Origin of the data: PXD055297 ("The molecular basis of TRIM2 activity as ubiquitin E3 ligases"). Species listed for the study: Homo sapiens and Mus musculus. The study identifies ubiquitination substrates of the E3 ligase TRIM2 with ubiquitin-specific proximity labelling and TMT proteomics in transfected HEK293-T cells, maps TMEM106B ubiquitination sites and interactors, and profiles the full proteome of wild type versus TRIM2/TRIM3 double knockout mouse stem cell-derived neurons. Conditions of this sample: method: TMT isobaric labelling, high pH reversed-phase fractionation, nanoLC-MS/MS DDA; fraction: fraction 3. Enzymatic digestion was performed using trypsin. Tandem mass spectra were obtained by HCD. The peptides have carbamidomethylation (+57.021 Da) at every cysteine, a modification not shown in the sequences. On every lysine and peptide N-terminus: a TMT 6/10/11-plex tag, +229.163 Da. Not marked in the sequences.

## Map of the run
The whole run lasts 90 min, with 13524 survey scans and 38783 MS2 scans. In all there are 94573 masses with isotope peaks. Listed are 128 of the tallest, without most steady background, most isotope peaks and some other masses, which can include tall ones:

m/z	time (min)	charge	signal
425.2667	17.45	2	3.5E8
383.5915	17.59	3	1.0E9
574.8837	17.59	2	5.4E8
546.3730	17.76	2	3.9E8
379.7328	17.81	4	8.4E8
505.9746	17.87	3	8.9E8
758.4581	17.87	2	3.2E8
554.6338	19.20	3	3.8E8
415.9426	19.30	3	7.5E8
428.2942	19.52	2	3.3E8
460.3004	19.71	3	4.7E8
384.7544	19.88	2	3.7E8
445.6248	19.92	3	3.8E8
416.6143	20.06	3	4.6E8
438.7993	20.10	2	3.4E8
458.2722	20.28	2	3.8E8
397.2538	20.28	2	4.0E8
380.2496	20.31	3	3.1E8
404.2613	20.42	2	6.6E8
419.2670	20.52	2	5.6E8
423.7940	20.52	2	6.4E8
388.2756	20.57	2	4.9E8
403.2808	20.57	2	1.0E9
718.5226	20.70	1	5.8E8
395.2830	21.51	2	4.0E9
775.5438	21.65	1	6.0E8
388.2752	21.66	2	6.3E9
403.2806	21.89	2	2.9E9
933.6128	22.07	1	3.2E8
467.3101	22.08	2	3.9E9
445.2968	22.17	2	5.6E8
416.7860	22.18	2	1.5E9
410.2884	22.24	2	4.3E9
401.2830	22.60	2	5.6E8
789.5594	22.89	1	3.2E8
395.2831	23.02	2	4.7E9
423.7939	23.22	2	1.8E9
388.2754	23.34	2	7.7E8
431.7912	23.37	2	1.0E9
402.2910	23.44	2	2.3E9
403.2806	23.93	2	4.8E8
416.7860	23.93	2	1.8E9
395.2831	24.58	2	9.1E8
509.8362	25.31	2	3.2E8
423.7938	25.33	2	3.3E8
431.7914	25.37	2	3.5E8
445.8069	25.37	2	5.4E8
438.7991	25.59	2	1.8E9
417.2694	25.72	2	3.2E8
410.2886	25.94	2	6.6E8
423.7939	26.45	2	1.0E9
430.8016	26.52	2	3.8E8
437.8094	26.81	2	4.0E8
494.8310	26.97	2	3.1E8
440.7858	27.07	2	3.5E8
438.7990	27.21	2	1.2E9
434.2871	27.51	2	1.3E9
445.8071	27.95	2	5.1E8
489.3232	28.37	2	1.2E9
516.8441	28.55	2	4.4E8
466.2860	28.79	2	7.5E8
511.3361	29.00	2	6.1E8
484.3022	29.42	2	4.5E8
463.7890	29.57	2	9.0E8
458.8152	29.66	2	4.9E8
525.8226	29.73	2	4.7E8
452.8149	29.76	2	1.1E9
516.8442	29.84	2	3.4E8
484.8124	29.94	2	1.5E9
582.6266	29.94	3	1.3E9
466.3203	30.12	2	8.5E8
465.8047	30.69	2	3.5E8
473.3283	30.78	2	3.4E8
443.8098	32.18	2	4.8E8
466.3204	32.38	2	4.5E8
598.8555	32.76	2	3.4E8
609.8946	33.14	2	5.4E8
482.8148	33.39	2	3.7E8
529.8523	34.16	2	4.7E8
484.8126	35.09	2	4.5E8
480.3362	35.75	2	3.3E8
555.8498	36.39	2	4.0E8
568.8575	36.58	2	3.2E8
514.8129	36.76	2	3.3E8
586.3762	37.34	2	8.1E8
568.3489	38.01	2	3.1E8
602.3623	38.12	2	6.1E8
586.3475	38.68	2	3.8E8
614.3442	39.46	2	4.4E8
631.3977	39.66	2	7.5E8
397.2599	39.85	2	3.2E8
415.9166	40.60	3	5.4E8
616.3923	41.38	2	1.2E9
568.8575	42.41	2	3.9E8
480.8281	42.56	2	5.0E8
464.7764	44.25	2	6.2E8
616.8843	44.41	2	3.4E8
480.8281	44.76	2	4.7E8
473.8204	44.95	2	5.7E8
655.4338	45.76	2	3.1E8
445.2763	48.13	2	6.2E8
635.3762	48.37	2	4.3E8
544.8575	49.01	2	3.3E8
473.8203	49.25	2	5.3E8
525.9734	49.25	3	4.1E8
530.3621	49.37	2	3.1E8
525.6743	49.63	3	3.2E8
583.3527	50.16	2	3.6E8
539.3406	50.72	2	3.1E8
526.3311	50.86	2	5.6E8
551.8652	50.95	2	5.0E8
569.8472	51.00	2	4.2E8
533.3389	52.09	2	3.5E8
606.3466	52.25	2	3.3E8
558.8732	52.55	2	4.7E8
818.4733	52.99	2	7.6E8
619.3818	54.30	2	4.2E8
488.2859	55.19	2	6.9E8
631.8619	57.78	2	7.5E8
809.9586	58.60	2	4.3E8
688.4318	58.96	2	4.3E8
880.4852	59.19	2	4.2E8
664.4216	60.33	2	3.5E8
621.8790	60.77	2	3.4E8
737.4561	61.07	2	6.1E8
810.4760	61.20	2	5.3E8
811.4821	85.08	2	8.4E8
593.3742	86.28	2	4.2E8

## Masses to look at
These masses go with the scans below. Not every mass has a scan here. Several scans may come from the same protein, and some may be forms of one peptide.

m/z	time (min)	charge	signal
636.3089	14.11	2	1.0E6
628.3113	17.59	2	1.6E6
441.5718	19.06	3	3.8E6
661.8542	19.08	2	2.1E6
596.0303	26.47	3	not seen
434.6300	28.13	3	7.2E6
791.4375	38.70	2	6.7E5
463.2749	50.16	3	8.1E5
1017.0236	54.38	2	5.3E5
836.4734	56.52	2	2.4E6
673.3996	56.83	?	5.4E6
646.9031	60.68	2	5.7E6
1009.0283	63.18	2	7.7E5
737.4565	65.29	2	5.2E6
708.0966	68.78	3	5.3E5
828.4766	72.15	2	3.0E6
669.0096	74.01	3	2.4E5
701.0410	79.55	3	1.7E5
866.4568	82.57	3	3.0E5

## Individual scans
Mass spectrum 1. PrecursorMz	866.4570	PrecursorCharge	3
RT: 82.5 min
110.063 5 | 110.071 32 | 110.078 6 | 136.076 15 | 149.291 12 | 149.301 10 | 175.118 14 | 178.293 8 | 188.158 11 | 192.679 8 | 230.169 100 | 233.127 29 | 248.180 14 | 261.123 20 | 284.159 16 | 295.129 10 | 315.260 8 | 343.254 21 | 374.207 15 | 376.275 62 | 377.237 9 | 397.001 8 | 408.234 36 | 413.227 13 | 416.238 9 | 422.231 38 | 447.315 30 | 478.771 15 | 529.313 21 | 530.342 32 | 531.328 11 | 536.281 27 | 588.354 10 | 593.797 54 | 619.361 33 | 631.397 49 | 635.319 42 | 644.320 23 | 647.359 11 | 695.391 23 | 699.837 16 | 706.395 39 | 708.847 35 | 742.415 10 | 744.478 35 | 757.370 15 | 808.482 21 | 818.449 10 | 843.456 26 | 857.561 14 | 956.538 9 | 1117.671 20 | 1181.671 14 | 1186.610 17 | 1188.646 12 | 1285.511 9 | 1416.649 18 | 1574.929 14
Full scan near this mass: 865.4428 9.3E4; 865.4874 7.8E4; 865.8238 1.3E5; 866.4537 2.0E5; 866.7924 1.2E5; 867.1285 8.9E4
Peak identities:
376.28  y(1)+ +K
447.32  y(2)+ +A
695.39  y(4)+ +TM[Oxidation]
808.48  y(5)+ +L
1181.67  y(8)+ +PYL
377.24  b(1)+ +F
619.36  b(3)+ +LE
706.40  b(4)+ +S
843.46  b(5)+ +H
422.23  b(5)++
956.54  b(6)+ +L
478.77  b(6)++
536.28  b(7)++ +D
1186.61  b(8)+ +D
593.80  b(8)++
644.32  b(9)++ +T
708.85  b(10)++ +E
757.37  b(11)++ +P
631.40  y(4)-CH4SO+
744.48  y(5)-CH4SO+
857.56  y(6)-CH4SO+
1117.67  y(8)-CH4SO+
647.36  y(9)-NH3++
413.23  b(5)-H2O++
635.32  b(9)-H2O++
699.84  b(10)-H2O++
233.13  int(PY-CO)
261.12  int(PY)
374.21  int(PYL)
110.07  Imm-H
136.08  Imm-Y
230.17  tag ion
Best candidate: FLESHLDDTEPYLLTM[Oxidation]AK
Assignment confidence: 99%
Source protein: Telomeric repeat-binding factor 2 (Terf2, O35144)

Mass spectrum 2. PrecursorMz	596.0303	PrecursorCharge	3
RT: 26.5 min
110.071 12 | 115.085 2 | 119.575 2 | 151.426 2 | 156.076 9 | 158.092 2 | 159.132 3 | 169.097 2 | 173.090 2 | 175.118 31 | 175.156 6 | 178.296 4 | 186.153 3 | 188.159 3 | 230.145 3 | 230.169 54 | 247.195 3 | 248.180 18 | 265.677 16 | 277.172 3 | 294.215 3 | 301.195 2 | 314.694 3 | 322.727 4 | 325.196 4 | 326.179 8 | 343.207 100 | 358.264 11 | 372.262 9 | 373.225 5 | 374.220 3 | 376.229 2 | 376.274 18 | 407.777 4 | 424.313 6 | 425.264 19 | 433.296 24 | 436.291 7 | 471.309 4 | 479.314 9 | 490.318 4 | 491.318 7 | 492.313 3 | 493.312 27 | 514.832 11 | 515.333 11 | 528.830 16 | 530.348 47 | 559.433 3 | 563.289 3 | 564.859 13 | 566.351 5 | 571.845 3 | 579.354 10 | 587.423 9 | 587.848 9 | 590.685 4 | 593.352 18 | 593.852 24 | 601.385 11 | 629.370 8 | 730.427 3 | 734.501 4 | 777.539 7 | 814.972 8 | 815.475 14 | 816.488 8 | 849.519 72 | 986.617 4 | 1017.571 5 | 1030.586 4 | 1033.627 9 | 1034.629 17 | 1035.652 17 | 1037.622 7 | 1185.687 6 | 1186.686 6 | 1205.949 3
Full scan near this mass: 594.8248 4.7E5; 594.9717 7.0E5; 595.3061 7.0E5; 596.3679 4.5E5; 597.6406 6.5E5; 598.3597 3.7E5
Peak identities:
376.27  y(1)+ +K
433.30  y(2)+ +G
530.35  y(3)+ +P
265.68  y(3)++
601.39  y(4)+ +A
301.20  y(4)++
730.43  y(5)+ +E
587.42  b(1)+ +K
294.22  b(1)++
322.73  b(2)++ +G
372.26  b(3)++ +V
407.78  b(4)++ +A
436.29  b(5)++ +G
493.31  b(6)++ +N
528.83  b(7)++ +A
1185.69  b(8)+ +E
593.35  b(8)++
358.26  y(1)-H2O+
559.43  a(1)+
230.17  tag ion
593.85  b(8)++ isotope
1186.69  b(8)+ isotope
Best candidate: KGVAGNAEAPGK
Assignment confidence: 99%
Source protein: Protein Jumonji (Jarid2, Q62315)

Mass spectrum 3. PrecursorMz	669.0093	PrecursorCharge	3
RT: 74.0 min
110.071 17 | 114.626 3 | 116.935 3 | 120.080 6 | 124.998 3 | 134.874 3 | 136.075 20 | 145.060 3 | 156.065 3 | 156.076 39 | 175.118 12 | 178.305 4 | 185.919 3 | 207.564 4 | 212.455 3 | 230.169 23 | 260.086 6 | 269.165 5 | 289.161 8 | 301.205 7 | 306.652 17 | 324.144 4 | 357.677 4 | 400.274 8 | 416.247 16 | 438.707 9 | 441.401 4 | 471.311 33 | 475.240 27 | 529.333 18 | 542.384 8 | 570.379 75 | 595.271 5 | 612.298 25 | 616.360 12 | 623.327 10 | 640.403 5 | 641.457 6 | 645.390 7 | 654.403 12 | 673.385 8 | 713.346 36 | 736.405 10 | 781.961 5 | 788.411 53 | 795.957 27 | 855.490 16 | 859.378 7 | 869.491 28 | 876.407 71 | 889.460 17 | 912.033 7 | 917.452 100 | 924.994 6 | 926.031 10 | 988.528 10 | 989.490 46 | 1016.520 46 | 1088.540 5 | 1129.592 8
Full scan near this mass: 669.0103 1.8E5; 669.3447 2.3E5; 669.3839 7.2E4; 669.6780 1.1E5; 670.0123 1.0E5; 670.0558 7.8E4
Peak identities:
175.12  y(1)+ +R
289.16  y(2)+ +N
475.24  y(3)+ +W
612.30  y(4)+ +H
306.65  y(4)++
713.35  y(5)+ +T
876.41  y(6)+ +Y
438.71  y(6)++
989.49  y(7)+ +I
416.25  b(1)+ +W
529.33  b(2)+ +L
616.36  b(3)+ +S
673.39  b(4)+ +G
788.41  b(5)+ +D
917.45  b(6)+ +E
1016.52  b(7)+ +V
595.27  y(4)-NH3+
859.38  y(6)-NH3+
645.39  a(4)+
889.46  a(6)+
988.53  a(7)+
145.06  int(SG)
260.09  int(SGD)
324.14  int(HW)
110.07  Imm-H
136.08  Imm-Y
230.17  tag ion
Best candidate: WLSGDEVIYTHWNR
Assignment confidence: 99%
Source protein: C-type mannose receptor 2 (Mrc2, Q64449)

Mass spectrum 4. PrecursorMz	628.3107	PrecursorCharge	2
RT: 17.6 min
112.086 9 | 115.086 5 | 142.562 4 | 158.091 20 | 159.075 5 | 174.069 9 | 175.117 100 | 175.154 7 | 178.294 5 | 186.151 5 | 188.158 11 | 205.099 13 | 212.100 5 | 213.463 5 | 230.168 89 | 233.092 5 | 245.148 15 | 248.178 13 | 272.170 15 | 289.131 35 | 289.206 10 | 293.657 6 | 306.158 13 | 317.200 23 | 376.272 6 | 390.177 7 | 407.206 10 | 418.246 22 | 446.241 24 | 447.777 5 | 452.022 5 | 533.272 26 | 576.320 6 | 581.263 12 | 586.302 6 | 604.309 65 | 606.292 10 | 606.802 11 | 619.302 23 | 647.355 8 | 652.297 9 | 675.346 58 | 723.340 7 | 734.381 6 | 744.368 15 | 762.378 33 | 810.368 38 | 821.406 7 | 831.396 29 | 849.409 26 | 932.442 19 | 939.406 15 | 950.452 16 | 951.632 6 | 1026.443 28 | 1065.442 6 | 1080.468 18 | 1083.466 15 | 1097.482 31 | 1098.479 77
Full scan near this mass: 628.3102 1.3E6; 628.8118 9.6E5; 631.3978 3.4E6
Peak identities:
175.12  y(1)+ +R
306.16  y(2)+ +M
407.21  y(3)+ +T
581.26  y(5)+ +SS
652.30  y(6)+ +A
723.34  y(7)+ +A
810.37  y(8)+ +S
939.41  y(9)+ +E
317.20  b(1)+ +S
446.24  b(2)+ +E
533.27  b(3)+ +S
604.31  b(4)+ +A
675.35  b(5)+ +A
762.38  b(6)+ +S
849.41  b(7)+ +S
950.45  b(8)+ +T
158.09  y(1)-NH3+
289.13  y(2)-NH3+
390.18  y(3)-NH3+
586.30  b(4)-H2O+
744.37  b(6)-H2O+
831.40  b(7)-H2O+
932.44  b(8)-H2O+
289.21  a(1)+
418.25  a(2)+
647.36  a(5)+
734.38  a(6)+
619.30  prec-H2O++
159.08  int(SA)
205.10  int(TM-CO)
233.09  int(TM)
112.09  Imm-R-NH3
230.17  tag ion
Best candidate: SESAASSTMR
Assignment confidence: 99%
Source protein: Telomeric repeat-binding factor 2 (Terf2, O35144)

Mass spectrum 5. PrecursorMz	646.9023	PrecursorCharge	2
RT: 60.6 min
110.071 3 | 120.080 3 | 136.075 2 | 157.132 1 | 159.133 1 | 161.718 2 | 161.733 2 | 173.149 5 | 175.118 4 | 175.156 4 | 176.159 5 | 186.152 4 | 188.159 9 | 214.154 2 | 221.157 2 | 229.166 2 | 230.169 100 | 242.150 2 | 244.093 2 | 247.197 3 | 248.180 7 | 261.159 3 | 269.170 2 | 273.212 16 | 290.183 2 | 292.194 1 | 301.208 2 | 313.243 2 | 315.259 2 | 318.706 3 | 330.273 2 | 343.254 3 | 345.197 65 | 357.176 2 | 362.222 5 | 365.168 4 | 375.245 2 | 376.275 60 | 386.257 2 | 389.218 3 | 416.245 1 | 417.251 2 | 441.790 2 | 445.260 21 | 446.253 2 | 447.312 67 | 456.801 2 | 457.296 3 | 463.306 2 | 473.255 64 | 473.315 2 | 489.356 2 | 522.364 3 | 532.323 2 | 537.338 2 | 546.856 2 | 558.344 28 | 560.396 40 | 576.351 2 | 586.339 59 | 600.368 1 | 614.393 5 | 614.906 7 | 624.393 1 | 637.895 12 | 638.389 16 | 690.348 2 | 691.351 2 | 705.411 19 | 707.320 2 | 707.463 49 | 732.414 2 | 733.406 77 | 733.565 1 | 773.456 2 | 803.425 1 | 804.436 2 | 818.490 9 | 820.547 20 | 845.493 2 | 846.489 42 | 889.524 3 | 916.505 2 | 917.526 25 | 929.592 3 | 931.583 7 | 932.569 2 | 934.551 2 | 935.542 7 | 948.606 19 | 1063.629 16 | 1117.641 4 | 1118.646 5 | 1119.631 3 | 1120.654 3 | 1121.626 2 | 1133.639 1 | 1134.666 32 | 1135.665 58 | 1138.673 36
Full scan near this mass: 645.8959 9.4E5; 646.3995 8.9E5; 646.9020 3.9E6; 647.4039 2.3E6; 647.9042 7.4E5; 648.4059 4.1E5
Peak identities:
376.28  y(1)+ +K
447.31  y(2)+ +A
560.40  y(3)+ +I
707.46  y(4)+ +F
820.55  y(5)+ +L
948.61  y(6)+ +Q
345.20  b(1)+ +D
473.26  b(2)+ +Q
586.34  b(3)+ +L
733.41  b(4)+ +F
846.49  b(5)+ +I
917.53  b(6)+ +A
931.58  y(6)-NH3+
445.26  a(2)+
558.34  a(3)+
705.41  a(4)+
818.49  a(5)+
637.90  prec-H2O++
638.39  prec-NH3++
214.15  int(QL-CO)
242.15  int(QL)
261.16  int(LF)
389.22  int(QLF)
120.08  Imm-F
230.17  tag ion
Best candidate: DQLFIAK
Assignment confidence: 99%
Source protein: Inositol polyphosphate 5-phosphatase K (Inpp5k, Q8C5L6)

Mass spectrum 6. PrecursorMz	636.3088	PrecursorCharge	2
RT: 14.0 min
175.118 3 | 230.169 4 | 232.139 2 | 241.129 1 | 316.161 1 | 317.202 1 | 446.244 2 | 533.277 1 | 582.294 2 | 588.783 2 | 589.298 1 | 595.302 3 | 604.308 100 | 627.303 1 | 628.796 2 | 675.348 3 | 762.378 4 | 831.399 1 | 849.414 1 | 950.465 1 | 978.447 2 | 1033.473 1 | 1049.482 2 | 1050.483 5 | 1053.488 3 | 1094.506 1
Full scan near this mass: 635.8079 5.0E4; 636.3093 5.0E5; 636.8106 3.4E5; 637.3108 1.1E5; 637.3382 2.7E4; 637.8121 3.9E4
Compared with scan 4, the neutral mass is about 16.00 Da heavier. Recurring here: that scan's b(2)+, b(3)+, b(4)+, b(5)+, b(6)+, b(7)+, b(8)+ and y(1)+.
Peak identities:
175.12  y(1)+ +R
317.20  b(1)+ +S
446.24  b(2)+ +E
533.28  b(3)+ +S
604.31  b(4)+ +A
675.35  b(5)+ +A
762.38  b(6)+ +S
849.41  b(7)+ +S
950.47  b(8)+ +T
831.40  b(7)-H2O+
627.30  prec-H2O++
230.17  tag ion
Best candidate: SESAASSTM[Oxidation]R
Assignment confidence: 99%
Source protein: Telomeric repeat-binding factor 2 (Terf2, O35144)

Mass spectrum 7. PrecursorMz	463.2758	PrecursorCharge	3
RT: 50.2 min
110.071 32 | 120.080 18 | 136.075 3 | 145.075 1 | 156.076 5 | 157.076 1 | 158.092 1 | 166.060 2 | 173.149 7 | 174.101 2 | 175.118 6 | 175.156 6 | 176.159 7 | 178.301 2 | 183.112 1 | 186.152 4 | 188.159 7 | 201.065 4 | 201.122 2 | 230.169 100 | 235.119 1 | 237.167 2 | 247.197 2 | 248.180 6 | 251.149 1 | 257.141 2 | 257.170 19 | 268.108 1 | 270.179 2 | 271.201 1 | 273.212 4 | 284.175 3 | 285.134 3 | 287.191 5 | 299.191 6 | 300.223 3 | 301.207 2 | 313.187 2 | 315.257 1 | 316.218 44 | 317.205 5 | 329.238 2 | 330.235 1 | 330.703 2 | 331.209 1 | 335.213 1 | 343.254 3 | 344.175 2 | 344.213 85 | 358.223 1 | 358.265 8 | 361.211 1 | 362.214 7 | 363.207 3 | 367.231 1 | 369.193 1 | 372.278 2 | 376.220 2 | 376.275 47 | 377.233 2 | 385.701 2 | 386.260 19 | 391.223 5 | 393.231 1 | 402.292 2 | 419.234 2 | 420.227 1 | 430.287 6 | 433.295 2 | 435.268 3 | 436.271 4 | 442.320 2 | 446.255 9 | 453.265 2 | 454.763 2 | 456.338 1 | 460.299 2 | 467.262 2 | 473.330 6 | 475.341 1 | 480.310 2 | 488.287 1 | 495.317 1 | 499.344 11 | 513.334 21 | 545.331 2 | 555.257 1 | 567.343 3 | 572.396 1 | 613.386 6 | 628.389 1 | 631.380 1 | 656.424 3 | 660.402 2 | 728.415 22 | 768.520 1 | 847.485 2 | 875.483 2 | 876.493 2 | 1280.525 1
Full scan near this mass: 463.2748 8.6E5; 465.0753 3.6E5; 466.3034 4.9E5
Peak identities:
376.28  y(1)+ +K
513.33  y(2)+ +H
257.17  y(2)++
660.40  y(3)+ +F
330.70  y(3)++
287.19  b(1)+ +G
386.26  b(2)+ +V
499.34  b(3)+ +L
613.39  b(4)+ +N
728.42  b(5)+ +D
875.48  b(6)+ +F
358.27  a(2)+
847.49  a(6)+
110.07  Imm-H
120.08  Imm-F
230.17  tag ion
876.49  b(6)+ isotope
Best candidate: GVLNDFHK
Assignment confidence: 99%
Source protein: Protein Jumonji (Jarid2, Q62315)

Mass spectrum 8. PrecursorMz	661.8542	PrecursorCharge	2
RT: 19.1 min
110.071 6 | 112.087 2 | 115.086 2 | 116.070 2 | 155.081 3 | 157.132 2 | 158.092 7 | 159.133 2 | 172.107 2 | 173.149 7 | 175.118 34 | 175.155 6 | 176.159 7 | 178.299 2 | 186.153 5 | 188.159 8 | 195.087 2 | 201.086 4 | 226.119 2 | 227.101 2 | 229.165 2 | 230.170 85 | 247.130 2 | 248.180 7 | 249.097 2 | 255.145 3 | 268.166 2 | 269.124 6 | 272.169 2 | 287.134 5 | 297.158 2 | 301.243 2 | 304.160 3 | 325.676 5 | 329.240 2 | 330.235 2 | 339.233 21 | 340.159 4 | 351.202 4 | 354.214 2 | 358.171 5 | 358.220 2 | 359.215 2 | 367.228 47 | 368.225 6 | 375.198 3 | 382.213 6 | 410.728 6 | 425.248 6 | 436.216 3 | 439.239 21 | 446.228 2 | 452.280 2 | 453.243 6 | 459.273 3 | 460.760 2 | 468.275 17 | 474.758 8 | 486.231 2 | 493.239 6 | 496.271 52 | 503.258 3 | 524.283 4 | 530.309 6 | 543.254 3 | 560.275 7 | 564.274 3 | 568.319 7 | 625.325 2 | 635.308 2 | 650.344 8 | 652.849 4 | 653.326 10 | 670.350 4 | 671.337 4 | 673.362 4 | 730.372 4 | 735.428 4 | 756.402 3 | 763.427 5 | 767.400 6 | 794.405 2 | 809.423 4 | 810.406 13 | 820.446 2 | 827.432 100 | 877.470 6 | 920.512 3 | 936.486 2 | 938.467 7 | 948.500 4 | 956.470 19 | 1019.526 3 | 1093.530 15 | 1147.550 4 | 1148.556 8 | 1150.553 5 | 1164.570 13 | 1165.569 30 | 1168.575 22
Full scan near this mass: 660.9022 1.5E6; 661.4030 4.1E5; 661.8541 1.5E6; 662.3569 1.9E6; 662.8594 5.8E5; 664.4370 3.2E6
Peak identities:
175.12  y(1)+ +R
304.16  y(2)+ +E
375.20  y(3)+ +A
446.23  y(4)+ +A
503.26  y(5)+ +G
560.28  y(6)+ +G
673.36  y(7)+ +L
730.37  y(8)+ +G
827.43  y(9)+ +P
956.47  y(10)+ +E
367.23  b(1)+ +H
496.27  b(2)+ +E
650.34  b(4)+ +PG
763.43  b(5)+ +L
382.21  b(5)++
820.45  b(6)+ +G
410.73  b(6)++
877.47  b(7)+ +G
439.24  b(7)++
948.50  b(8)+ +A
474.76  b(8)++
158.09  y(1)-NH3+
287.13  y(2)-NH3+
358.17  y(3)-NH3+
486.23  y(5)-NH3+
543.25  y(6)-NH3+
809.42  y(9)-H2O+
810.41  y(9)-NH3+
938.47  y(10)-H2O+
339.23  a(1)+
468.28  a(2)+
735.43  a(5)+
920.51  a(8)+
652.85  prec-H2O++
155.08  int(PG)
201.09  int(AE)
227.10  int(EP)
268.17  int(PGL)
453.24  int(PGLGGA)
110.07  Imm-H
112.09  Imm-R-NH3
230.17  tag ion
Best candidate: HEPGLGGAAER
Assignment confidence: 99%
Source protein: Telomeric repeat-binding factor 2 (Terf2, O35144)

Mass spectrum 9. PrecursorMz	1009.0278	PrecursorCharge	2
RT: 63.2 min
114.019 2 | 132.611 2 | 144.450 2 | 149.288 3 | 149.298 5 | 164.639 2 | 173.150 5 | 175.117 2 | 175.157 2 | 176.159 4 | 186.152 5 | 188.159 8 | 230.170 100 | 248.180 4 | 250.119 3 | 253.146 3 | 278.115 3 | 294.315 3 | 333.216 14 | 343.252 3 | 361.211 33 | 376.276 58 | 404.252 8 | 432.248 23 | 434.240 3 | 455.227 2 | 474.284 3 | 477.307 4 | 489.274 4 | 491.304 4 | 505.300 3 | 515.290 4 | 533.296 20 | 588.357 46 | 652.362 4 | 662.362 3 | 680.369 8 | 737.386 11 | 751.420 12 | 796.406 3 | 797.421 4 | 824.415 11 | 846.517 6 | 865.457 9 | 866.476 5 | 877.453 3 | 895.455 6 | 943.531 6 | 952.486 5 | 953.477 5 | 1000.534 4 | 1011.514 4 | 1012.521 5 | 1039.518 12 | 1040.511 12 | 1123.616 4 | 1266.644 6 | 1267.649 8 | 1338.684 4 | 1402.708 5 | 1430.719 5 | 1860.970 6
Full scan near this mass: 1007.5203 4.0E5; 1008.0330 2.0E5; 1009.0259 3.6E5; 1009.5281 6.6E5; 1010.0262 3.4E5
Peak identities:
376.28  y(1)+ +K
491.30  y(2)+ +D
588.36  y(3)+ +P
751.42  y(4)+ +Y
865.46  y(5)+ +N
361.21  b(1)+ +M
432.25  b(2)+ +A
533.30  b(3)+ +T
680.37  b(4)+ +F
737.39  b(5)+ +G
824.42  b(6)+ +S
895.46  b(7)+ +A
952.49  b(8)+ +G
1039.52  b(9)+ +S
1266.64  b(11)+ +IN
515.29  b(3)-H2O+
662.36  b(4)-H2O+
877.45  b(7)-H2O+
333.22  a(1)+
404.25  a(2)+
505.30  a(3)+
1011.51  a(9)+
250.12  int(NY-CO)
278.12  int(NY)
230.17  tag ion
1012.52  a(9)+ isotope
1267.65  b(11)+ isotope
Best candidate: MATFGSAGSINYPDK
Assignment confidence: 99%
Source protein: SLIT-ROBO Rho GTPase-activating protein 3 (Srgap3, Q812A2)

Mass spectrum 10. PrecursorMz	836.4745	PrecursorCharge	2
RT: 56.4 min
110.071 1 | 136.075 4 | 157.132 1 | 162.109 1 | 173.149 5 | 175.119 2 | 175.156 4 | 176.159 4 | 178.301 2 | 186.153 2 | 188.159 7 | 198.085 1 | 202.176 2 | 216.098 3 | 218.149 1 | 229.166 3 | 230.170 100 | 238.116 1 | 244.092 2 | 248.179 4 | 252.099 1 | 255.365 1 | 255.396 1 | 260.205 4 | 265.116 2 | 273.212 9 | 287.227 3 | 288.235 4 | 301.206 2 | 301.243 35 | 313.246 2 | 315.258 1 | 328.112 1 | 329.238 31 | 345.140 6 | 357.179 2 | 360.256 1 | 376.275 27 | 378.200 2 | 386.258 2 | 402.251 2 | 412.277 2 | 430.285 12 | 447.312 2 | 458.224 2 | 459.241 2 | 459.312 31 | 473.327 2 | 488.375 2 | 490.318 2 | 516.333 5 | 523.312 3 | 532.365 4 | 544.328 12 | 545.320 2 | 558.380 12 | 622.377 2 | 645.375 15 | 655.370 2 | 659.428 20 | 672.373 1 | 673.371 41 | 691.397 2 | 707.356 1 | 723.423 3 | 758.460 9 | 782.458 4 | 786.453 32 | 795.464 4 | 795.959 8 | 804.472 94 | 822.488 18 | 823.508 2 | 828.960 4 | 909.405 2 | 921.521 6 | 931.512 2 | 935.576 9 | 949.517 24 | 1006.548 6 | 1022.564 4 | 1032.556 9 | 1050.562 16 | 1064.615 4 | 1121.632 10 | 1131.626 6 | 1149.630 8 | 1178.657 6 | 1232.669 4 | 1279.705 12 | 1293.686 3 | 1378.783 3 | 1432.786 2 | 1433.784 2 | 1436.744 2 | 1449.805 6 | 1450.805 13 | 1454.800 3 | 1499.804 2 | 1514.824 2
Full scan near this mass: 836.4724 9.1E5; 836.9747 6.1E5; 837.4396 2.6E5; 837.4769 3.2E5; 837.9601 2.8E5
Peak identities:
376.28  y(1)+ +K
523.31  y(2)+ +M[Oxidation]
622.38  y(3)+ +V
723.42  y(4)+ +T
329.24  b(1)+ +V
430.29  b(2)+ +T
544.33  b(3)+ +N
673.37  b(4)+ +E
786.45  b(5)+ +L
949.52  b(6)+ +Y
1050.56  b(7)+ +T
1149.63  b(8)+ +V
459.31  y(2)-CH4SO+
558.38  y(3)-CH4SO+
659.43  y(4)-CH4SO+
822.49  y(5)-CH4SO+
935.58  y(6)-CH4SO+
1064.62  y(7)-CH4SO+
1178.66  y(8)-CH4SO+
1279.71  y(9)-CH4SO+
412.28  b(2)-H2O+
931.51  b(6)-H2O+
1032.56  b(7)-H2O+
1131.63  b(8)-H2O+
1232.67  b(9)-CH4SO+
301.24  a(1)+
516.33  a(3)+
645.38  a(4)+
758.46  a(5)+
921.52  a(6)+
1022.56  a(7)+
1121.63  a(8)+
804.47  prec-CH4SO++
345.14  int(TNE)
357.18  int(NEL)
378.20  int(LYT)
458.22  int(TNEL)
136.08  Imm-Y
230.17  tag ion
Best candidate: VTNELYTVM[Oxidation]K
Assignment confidence: 99%
Source protein: SLIT-ROBO Rho GTPase-activating protein 3 (Srgap3, Q812A2)

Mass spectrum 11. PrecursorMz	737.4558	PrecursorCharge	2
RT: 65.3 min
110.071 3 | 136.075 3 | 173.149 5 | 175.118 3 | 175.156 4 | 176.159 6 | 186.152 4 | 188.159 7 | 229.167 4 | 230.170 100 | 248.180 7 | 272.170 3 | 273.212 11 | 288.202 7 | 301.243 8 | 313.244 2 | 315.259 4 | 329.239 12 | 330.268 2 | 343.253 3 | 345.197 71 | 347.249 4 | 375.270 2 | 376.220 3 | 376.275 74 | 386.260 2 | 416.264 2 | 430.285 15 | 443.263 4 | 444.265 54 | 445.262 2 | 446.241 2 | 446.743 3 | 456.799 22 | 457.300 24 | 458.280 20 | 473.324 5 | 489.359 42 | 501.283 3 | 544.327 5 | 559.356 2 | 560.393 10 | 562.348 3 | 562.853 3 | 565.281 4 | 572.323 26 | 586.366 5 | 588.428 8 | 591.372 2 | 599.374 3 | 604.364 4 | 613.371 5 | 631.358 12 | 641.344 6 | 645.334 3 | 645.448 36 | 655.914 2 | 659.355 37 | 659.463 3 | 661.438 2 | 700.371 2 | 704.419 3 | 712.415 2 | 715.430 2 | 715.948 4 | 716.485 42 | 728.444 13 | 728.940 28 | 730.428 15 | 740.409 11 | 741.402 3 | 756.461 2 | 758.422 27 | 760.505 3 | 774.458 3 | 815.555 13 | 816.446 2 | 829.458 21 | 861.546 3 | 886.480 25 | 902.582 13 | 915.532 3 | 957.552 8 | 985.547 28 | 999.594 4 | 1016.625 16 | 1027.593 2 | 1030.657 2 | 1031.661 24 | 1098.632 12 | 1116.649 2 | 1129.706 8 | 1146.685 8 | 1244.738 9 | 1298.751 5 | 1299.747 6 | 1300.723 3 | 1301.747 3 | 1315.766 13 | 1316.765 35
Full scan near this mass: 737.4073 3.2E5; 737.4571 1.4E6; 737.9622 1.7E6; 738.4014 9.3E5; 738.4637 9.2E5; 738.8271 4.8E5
Peak identities:
376.28  y(1)+ +K
489.36  y(2)+ +L
588.43  y(3)+ +V
645.45  y(4)+ +G
716.49  y(5)+ +A
815.56  y(6)+ +V
902.58  y(7)+ +S
1016.63  y(8)+ +N
1129.71  y(9)+ +I
345.20  b(1)+ +D
458.28  b(2)+ +I
572.32  b(3)+ +N
659.36  b(4)+ +S
758.42  b(5)+ +V
829.46  b(6)+ +A
886.48  b(7)+ +G
985.55  b(8)+ +V
1098.63  b(9)+ +L
999.59  y(8)-NH3+
641.34  b(4)-H2O+
740.41  b(5)-H2O+
741.40  b(5)-NH3+
430.29  a(2)+
544.33  a(3)+
631.36  a(4)+
730.43  a(5)+
957.55  a(8)+
728.44  prec-H2O++
728.94  prec-NH3++
230.17  tag ion
Best candidate: DINSVAGVLK
Assignment confidence: 99%
Source protein: SLIT-ROBO Rho GTPase-activating protein 3 (Srgap3, Q812A2) (or a close relative)

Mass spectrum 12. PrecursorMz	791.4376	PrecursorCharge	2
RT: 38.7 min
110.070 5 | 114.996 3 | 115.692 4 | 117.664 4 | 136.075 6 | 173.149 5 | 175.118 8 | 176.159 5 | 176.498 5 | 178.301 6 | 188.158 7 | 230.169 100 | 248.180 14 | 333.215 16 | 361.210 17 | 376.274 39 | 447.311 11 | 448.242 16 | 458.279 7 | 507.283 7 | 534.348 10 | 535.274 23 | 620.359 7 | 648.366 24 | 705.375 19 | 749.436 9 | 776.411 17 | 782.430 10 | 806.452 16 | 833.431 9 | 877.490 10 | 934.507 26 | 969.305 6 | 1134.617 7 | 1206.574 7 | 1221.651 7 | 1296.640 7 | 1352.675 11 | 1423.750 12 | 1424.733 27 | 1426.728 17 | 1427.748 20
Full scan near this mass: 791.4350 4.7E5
Peak identities:
376.27  y(1)+ +K
447.31  y(2)+ +A
534.35  y(3)+ +S
749.44  y(5)+ +TN
806.45  y(6)+ +G
877.49  y(7)+ +A
934.51  y(8)+ +G
1134.62  y(10)+ +SL
1221.65  y(11)+ +S
361.21  b(1)+ +M
448.24  b(2)+ +S
535.27  b(3)+ +S
648.37  b(4)+ +L
705.38  b(5)+ +G
776.41  b(6)+ +A
833.43  b(7)+ +G
333.22  a(1)+
507.28  a(3)+
620.36  a(4)+
782.43  prec-H2O++
230.17  tag ion
Best candidate: MSSLGAGTNSAK
Assignment confidence: 99%
Source protein: Protein Jumonji (Jarid2, Q62315)

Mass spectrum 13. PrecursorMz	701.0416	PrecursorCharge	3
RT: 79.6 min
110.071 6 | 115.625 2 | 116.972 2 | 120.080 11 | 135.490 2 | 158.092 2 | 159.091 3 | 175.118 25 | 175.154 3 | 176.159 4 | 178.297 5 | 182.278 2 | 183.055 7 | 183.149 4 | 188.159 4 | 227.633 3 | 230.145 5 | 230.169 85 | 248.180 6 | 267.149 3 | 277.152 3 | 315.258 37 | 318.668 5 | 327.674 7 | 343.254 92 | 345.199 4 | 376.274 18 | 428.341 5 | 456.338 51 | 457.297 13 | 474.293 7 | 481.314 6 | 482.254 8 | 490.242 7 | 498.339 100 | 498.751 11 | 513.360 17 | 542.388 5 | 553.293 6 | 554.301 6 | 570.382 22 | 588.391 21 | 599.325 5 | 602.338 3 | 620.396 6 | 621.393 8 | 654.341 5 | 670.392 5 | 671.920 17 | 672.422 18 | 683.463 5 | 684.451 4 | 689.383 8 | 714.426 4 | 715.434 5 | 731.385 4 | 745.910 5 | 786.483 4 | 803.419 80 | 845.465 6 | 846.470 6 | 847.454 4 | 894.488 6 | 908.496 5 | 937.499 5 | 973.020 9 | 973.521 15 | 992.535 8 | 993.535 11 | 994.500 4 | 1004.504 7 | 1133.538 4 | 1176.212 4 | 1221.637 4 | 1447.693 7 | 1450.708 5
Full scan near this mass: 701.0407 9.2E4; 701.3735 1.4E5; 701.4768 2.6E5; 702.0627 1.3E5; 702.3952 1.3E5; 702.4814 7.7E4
Peak identities:
175.12  y(1)+ +R
714.43  y(6)+
845.47  y(7)+ +M
992.54  y(8)+ +F
345.20  b(1)+ +D
482.25  b(2)+ +H
553.29  b(3)+ +A
277.15  b(3)++
654.34  b(4)+ +T
327.67  b(4)++
498.75  b(7)++ +LND
158.09  y(1)-NH3+
318.67  b(4)-H2O++
490.24  b(7)-NH3++
110.07  Imm-H
120.08  Imm-F
230.17  tag ion
846.47  y(7)+ isotope
Best candidate: DHATLNDIFMNNVIVR
Assignment confidence: 90%
Source protein: SLIT-ROBO Rho GTPase-activating protein 3 (Srgap3, Q812A2)

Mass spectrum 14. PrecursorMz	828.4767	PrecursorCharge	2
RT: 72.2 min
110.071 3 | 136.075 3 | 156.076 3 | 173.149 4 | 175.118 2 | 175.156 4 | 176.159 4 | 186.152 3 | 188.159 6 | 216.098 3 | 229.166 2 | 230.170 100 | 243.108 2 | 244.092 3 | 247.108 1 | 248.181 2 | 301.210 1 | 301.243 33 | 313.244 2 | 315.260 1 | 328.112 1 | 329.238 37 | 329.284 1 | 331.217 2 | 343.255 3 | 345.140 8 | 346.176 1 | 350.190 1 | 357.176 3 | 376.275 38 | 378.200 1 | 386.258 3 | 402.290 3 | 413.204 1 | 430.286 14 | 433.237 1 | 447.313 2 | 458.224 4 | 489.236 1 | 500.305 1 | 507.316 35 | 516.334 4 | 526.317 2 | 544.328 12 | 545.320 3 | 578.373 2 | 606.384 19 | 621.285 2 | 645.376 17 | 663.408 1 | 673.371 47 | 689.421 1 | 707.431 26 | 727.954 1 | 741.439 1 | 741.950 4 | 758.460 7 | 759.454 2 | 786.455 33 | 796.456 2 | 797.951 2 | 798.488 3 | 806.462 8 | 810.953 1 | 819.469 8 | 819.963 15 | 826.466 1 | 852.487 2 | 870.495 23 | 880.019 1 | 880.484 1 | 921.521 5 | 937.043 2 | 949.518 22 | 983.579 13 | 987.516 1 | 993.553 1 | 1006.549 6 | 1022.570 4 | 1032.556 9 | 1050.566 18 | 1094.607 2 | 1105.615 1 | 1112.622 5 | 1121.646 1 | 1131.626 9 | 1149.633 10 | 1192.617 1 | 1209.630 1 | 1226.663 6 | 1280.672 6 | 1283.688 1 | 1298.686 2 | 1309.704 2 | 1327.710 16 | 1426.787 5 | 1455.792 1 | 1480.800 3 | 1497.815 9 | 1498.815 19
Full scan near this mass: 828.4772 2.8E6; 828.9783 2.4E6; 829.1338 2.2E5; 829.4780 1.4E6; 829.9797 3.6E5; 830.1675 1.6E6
Against scan 10, this peptide measures about 16.00 Da lighter. Recurring here: that scan's b(2)+, b(3)+, b(4)+, b(5)+, b(6)+, b(7)+, b(8)+ and y(1)+. Moved by the same mass: that scan's y(2)+ to 507.32, y(3)+ to 606.38, y(4)+ to 707.43.
Peak identities:
376.28  y(1)+ +K
507.32  y(2)+ +M
606.38  y(3)+ +V
707.43  y(4)+ +T
870.50  y(5)+ +Y
983.58  y(6)+ +L
1112.62  y(7)+ +E
1226.66  y(8)+ +N
1327.71  y(9)+ +T
329.24  b(1)+ +V
430.29  b(2)+ +T
544.33  b(3)+ +N
673.37  b(4)+ +E
786.46  b(5)+ +L
949.52  b(6)+ +Y
1050.57  b(7)+ +T
1149.63  b(8)+ +V
1280.67  b(9)+ +M
689.42  y(4)-H2O+
852.49  y(5)-H2O+
1094.61  y(7)-H2O+
1209.63  y(8)-NH3+
1309.70  y(9)-H2O+
526.32  b(3)-H2O+
1032.56  b(7)-H2O+
1131.63  b(8)-H2O+
301.24  a(1)+
402.29  a(2)+
516.33  a(3)+
645.38  a(4)+
758.46  a(5)+
921.52  a(6)+
1022.57  a(7)+
1121.65  a(8)+
819.47  prec-H2O++
819.96  prec-NH3++
216.10  int(TN)
244.09  int(NE)
345.14  int(TNE)
357.18  int(NEL)
378.20  int(LYT)
458.22  int(TNEL)
136.08  Imm-Y
230.17  tag ion
Best candidate: VTNELYTVMK
Assignment confidence: 99%
Source protein: SLIT-ROBO Rho GTPase-activating protein 3 (Srgap3, Q812A2)

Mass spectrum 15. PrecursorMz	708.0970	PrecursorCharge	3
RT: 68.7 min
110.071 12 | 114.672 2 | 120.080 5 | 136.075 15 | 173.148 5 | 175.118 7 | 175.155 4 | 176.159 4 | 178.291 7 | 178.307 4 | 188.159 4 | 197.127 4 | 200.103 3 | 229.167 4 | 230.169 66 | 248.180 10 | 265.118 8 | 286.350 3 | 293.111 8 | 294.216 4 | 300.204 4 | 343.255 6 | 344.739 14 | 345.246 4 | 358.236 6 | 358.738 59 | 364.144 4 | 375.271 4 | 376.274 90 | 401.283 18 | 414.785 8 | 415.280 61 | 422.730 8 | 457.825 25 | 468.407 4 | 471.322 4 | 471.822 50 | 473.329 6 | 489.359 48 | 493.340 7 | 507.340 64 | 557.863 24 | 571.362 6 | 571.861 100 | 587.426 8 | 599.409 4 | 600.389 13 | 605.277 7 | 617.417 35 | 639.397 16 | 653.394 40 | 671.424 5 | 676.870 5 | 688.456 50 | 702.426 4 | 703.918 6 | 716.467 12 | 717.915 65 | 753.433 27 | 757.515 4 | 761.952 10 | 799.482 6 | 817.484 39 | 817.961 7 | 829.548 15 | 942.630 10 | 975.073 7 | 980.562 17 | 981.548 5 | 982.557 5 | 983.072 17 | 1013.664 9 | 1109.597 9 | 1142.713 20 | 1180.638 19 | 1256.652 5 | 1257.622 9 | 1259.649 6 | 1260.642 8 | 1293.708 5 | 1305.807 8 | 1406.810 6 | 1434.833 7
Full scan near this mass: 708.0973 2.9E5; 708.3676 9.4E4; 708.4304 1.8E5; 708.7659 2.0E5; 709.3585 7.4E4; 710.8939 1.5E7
Peak identities:
376.27  y(1)+ +K
489.36  y(2)+ +I
617.42  y(3)+ +Q
688.46  y(4)+ +A
817.48  y(5)+ +E
980.56  y(6)+ +Y
1109.60  y(7)+ +E
1180.64  y(8)+ +A
1293.71  y(9)+ +I
1406.81  y(10)+ +I
587.43  b(1)+ +K
294.22  b(1)++
716.47  b(2)+ +E
358.74  b(2)++
829.55  b(3)+ +I
415.28  b(3)++
942.63  b(4)+ +I
471.82  b(4)++
1013.66  b(5)+ +A
507.34  b(5)++
1142.71  b(6)+ +E
571.86  b(6)++
653.39  b(7)++ +Y
1434.83  b(8)+ +E
717.92  b(8)++
753.43  b(9)++ +A
599.41  y(3)-H2O+
600.39  y(3)-NH3+
671.42  y(4)-NH3+
799.48  y(5)-H2O+
702.43  prec-NH3+++
200.10  int(AQ)
265.12  int(EY-CO)
293.11  int(EY)
136.08  Imm-Y
230.17  tag ion
Best candidate: KEIIAEYEAQIK
Assignment confidence: 99%
Source protein: SLIT-ROBO Rho GTPase-activating protein 3 (Srgap3, Q812A2)

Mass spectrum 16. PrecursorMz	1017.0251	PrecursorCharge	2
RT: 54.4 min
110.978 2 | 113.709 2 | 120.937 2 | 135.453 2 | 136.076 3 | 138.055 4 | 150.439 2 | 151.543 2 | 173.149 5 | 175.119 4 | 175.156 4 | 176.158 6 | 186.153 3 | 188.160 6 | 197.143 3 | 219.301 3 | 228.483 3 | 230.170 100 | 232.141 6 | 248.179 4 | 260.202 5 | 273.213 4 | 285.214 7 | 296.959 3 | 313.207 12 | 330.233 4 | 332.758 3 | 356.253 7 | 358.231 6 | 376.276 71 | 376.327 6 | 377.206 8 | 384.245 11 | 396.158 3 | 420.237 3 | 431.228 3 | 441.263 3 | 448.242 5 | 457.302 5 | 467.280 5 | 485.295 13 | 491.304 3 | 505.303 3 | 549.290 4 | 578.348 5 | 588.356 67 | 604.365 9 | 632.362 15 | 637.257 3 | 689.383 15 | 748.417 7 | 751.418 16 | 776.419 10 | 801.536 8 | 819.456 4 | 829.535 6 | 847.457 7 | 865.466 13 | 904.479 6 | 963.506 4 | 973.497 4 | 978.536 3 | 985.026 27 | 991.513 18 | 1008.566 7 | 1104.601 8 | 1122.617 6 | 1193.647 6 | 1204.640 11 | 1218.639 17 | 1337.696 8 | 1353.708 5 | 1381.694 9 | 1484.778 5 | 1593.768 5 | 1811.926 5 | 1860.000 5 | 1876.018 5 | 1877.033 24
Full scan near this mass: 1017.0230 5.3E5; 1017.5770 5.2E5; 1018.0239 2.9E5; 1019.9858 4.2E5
Relative to scan 9, the neutral mass is about 15.99 Da heavier. Shared peaks include scan 9's y(1)+, y(2)+, y(3)+, y(4)+ and y(5)+. Shifted by that mass: that scan's b(1)+ to 377.21, b(2)+ to 448.24, b(3)+ to 549.29.
Peak identities:
376.28  y(1)+ +K
491.30  y(2)+ +D
588.36  y(3)+ +P
751.42  y(4)+ +Y
865.47  y(5)+ +N
978.54  y(6)+ +I
1122.62  y(8)+ +GS
1193.65  y(9)+ +A
1337.70  y(11)+ +GS
1484.78  y(12)+ +F
377.21  b(1)+ +M[Oxidation]
448.24  b(2)+ +A
549.29  b(3)+ +T
847.46  y(5)-H2O+
1104.60  y(8)-H2O+
384.25  b(2)-CH4SO+
485.30  b(3)-CH4SO+
632.36  b(4)-CH4SO+
689.38  b(5)-CH4SO+
776.42  b(6)-CH4SO+
904.48  b(8)-CH4SO+
1218.64  b(11)-CH4SO+
1381.69  b(12)-CH4SO+
1593.77  b(14)-CH4SO+
985.03  prec-CH4SO++
136.08  Imm-Y
230.17  tag ion
Best candidate: M[Oxidation]ATFGSAGSINYPDK
Assignment confidence: 99%
Source protein: SLIT-ROBO Rho GTPase-activating protein 3 (Srgap3, Q812A2)

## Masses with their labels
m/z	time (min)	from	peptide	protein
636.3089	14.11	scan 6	SESAASSTM[Oxidation]R	Terf2
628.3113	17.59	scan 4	SESAASSTMR	Terf2
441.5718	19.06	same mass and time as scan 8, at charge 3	HEPGLGGAAER	Terf2
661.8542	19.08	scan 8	HEPGLGGAAER	Terf2
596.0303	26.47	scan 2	KGVAGNAEAPGK	Jarid2
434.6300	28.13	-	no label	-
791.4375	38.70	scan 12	MSSLGAGTNSAK	Jarid2
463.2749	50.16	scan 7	GVLNDFHK	Jarid2
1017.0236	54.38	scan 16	M[Oxidation]ATFGSAGSINYPDK	Srgap3
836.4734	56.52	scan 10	VTNELYTVM[Oxidation]K	Srgap3
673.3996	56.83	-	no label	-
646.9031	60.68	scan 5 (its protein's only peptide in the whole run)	DQLFIAK	Inpp5k (rests on one peptide)
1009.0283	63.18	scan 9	MATFGSAGSINYPDK	Srgap3
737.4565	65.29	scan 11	DINSVAGVLK	Srgap3 (or a close relative)
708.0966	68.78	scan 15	KEIIAEYEAQIK	Srgap3
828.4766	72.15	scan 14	VTNELYTVMK	Srgap3
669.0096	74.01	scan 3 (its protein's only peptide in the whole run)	WLSGDEVIYTHWNR	Mrc2 (rests on one peptide)
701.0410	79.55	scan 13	DHATLNDIFMNNVIVR	Srgap3
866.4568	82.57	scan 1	FLESHLDDTEPYLLTM[Oxidation]AK	Terf2

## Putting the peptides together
- Scans 1, 4, 6 and 8: 3 peptides of Telomeric repeat-binding factor 2 (Terf2, O35144). These scans cover residues 76-86, 269-286 and 291-300 of its 541 residues.
- Scans 2, 7 and 12: 3 peptides of Protein Jumonji (Jarid2, Q62315). These scans cover residues 312-323, 455-466 and 803-810 of its 1234 residues.
- Scans 9, 10, 11, 13, 14, 15 and 16: 5 peptides of SLIT-ROBO Rho GTPase-activating protein 3 (Srgap3, Q812A2). These scans cover residues 11-22, 112-127, 156-165, 572-581 and 914-928 of its 1099 residues. 1 of the peptides could also come from a close relative.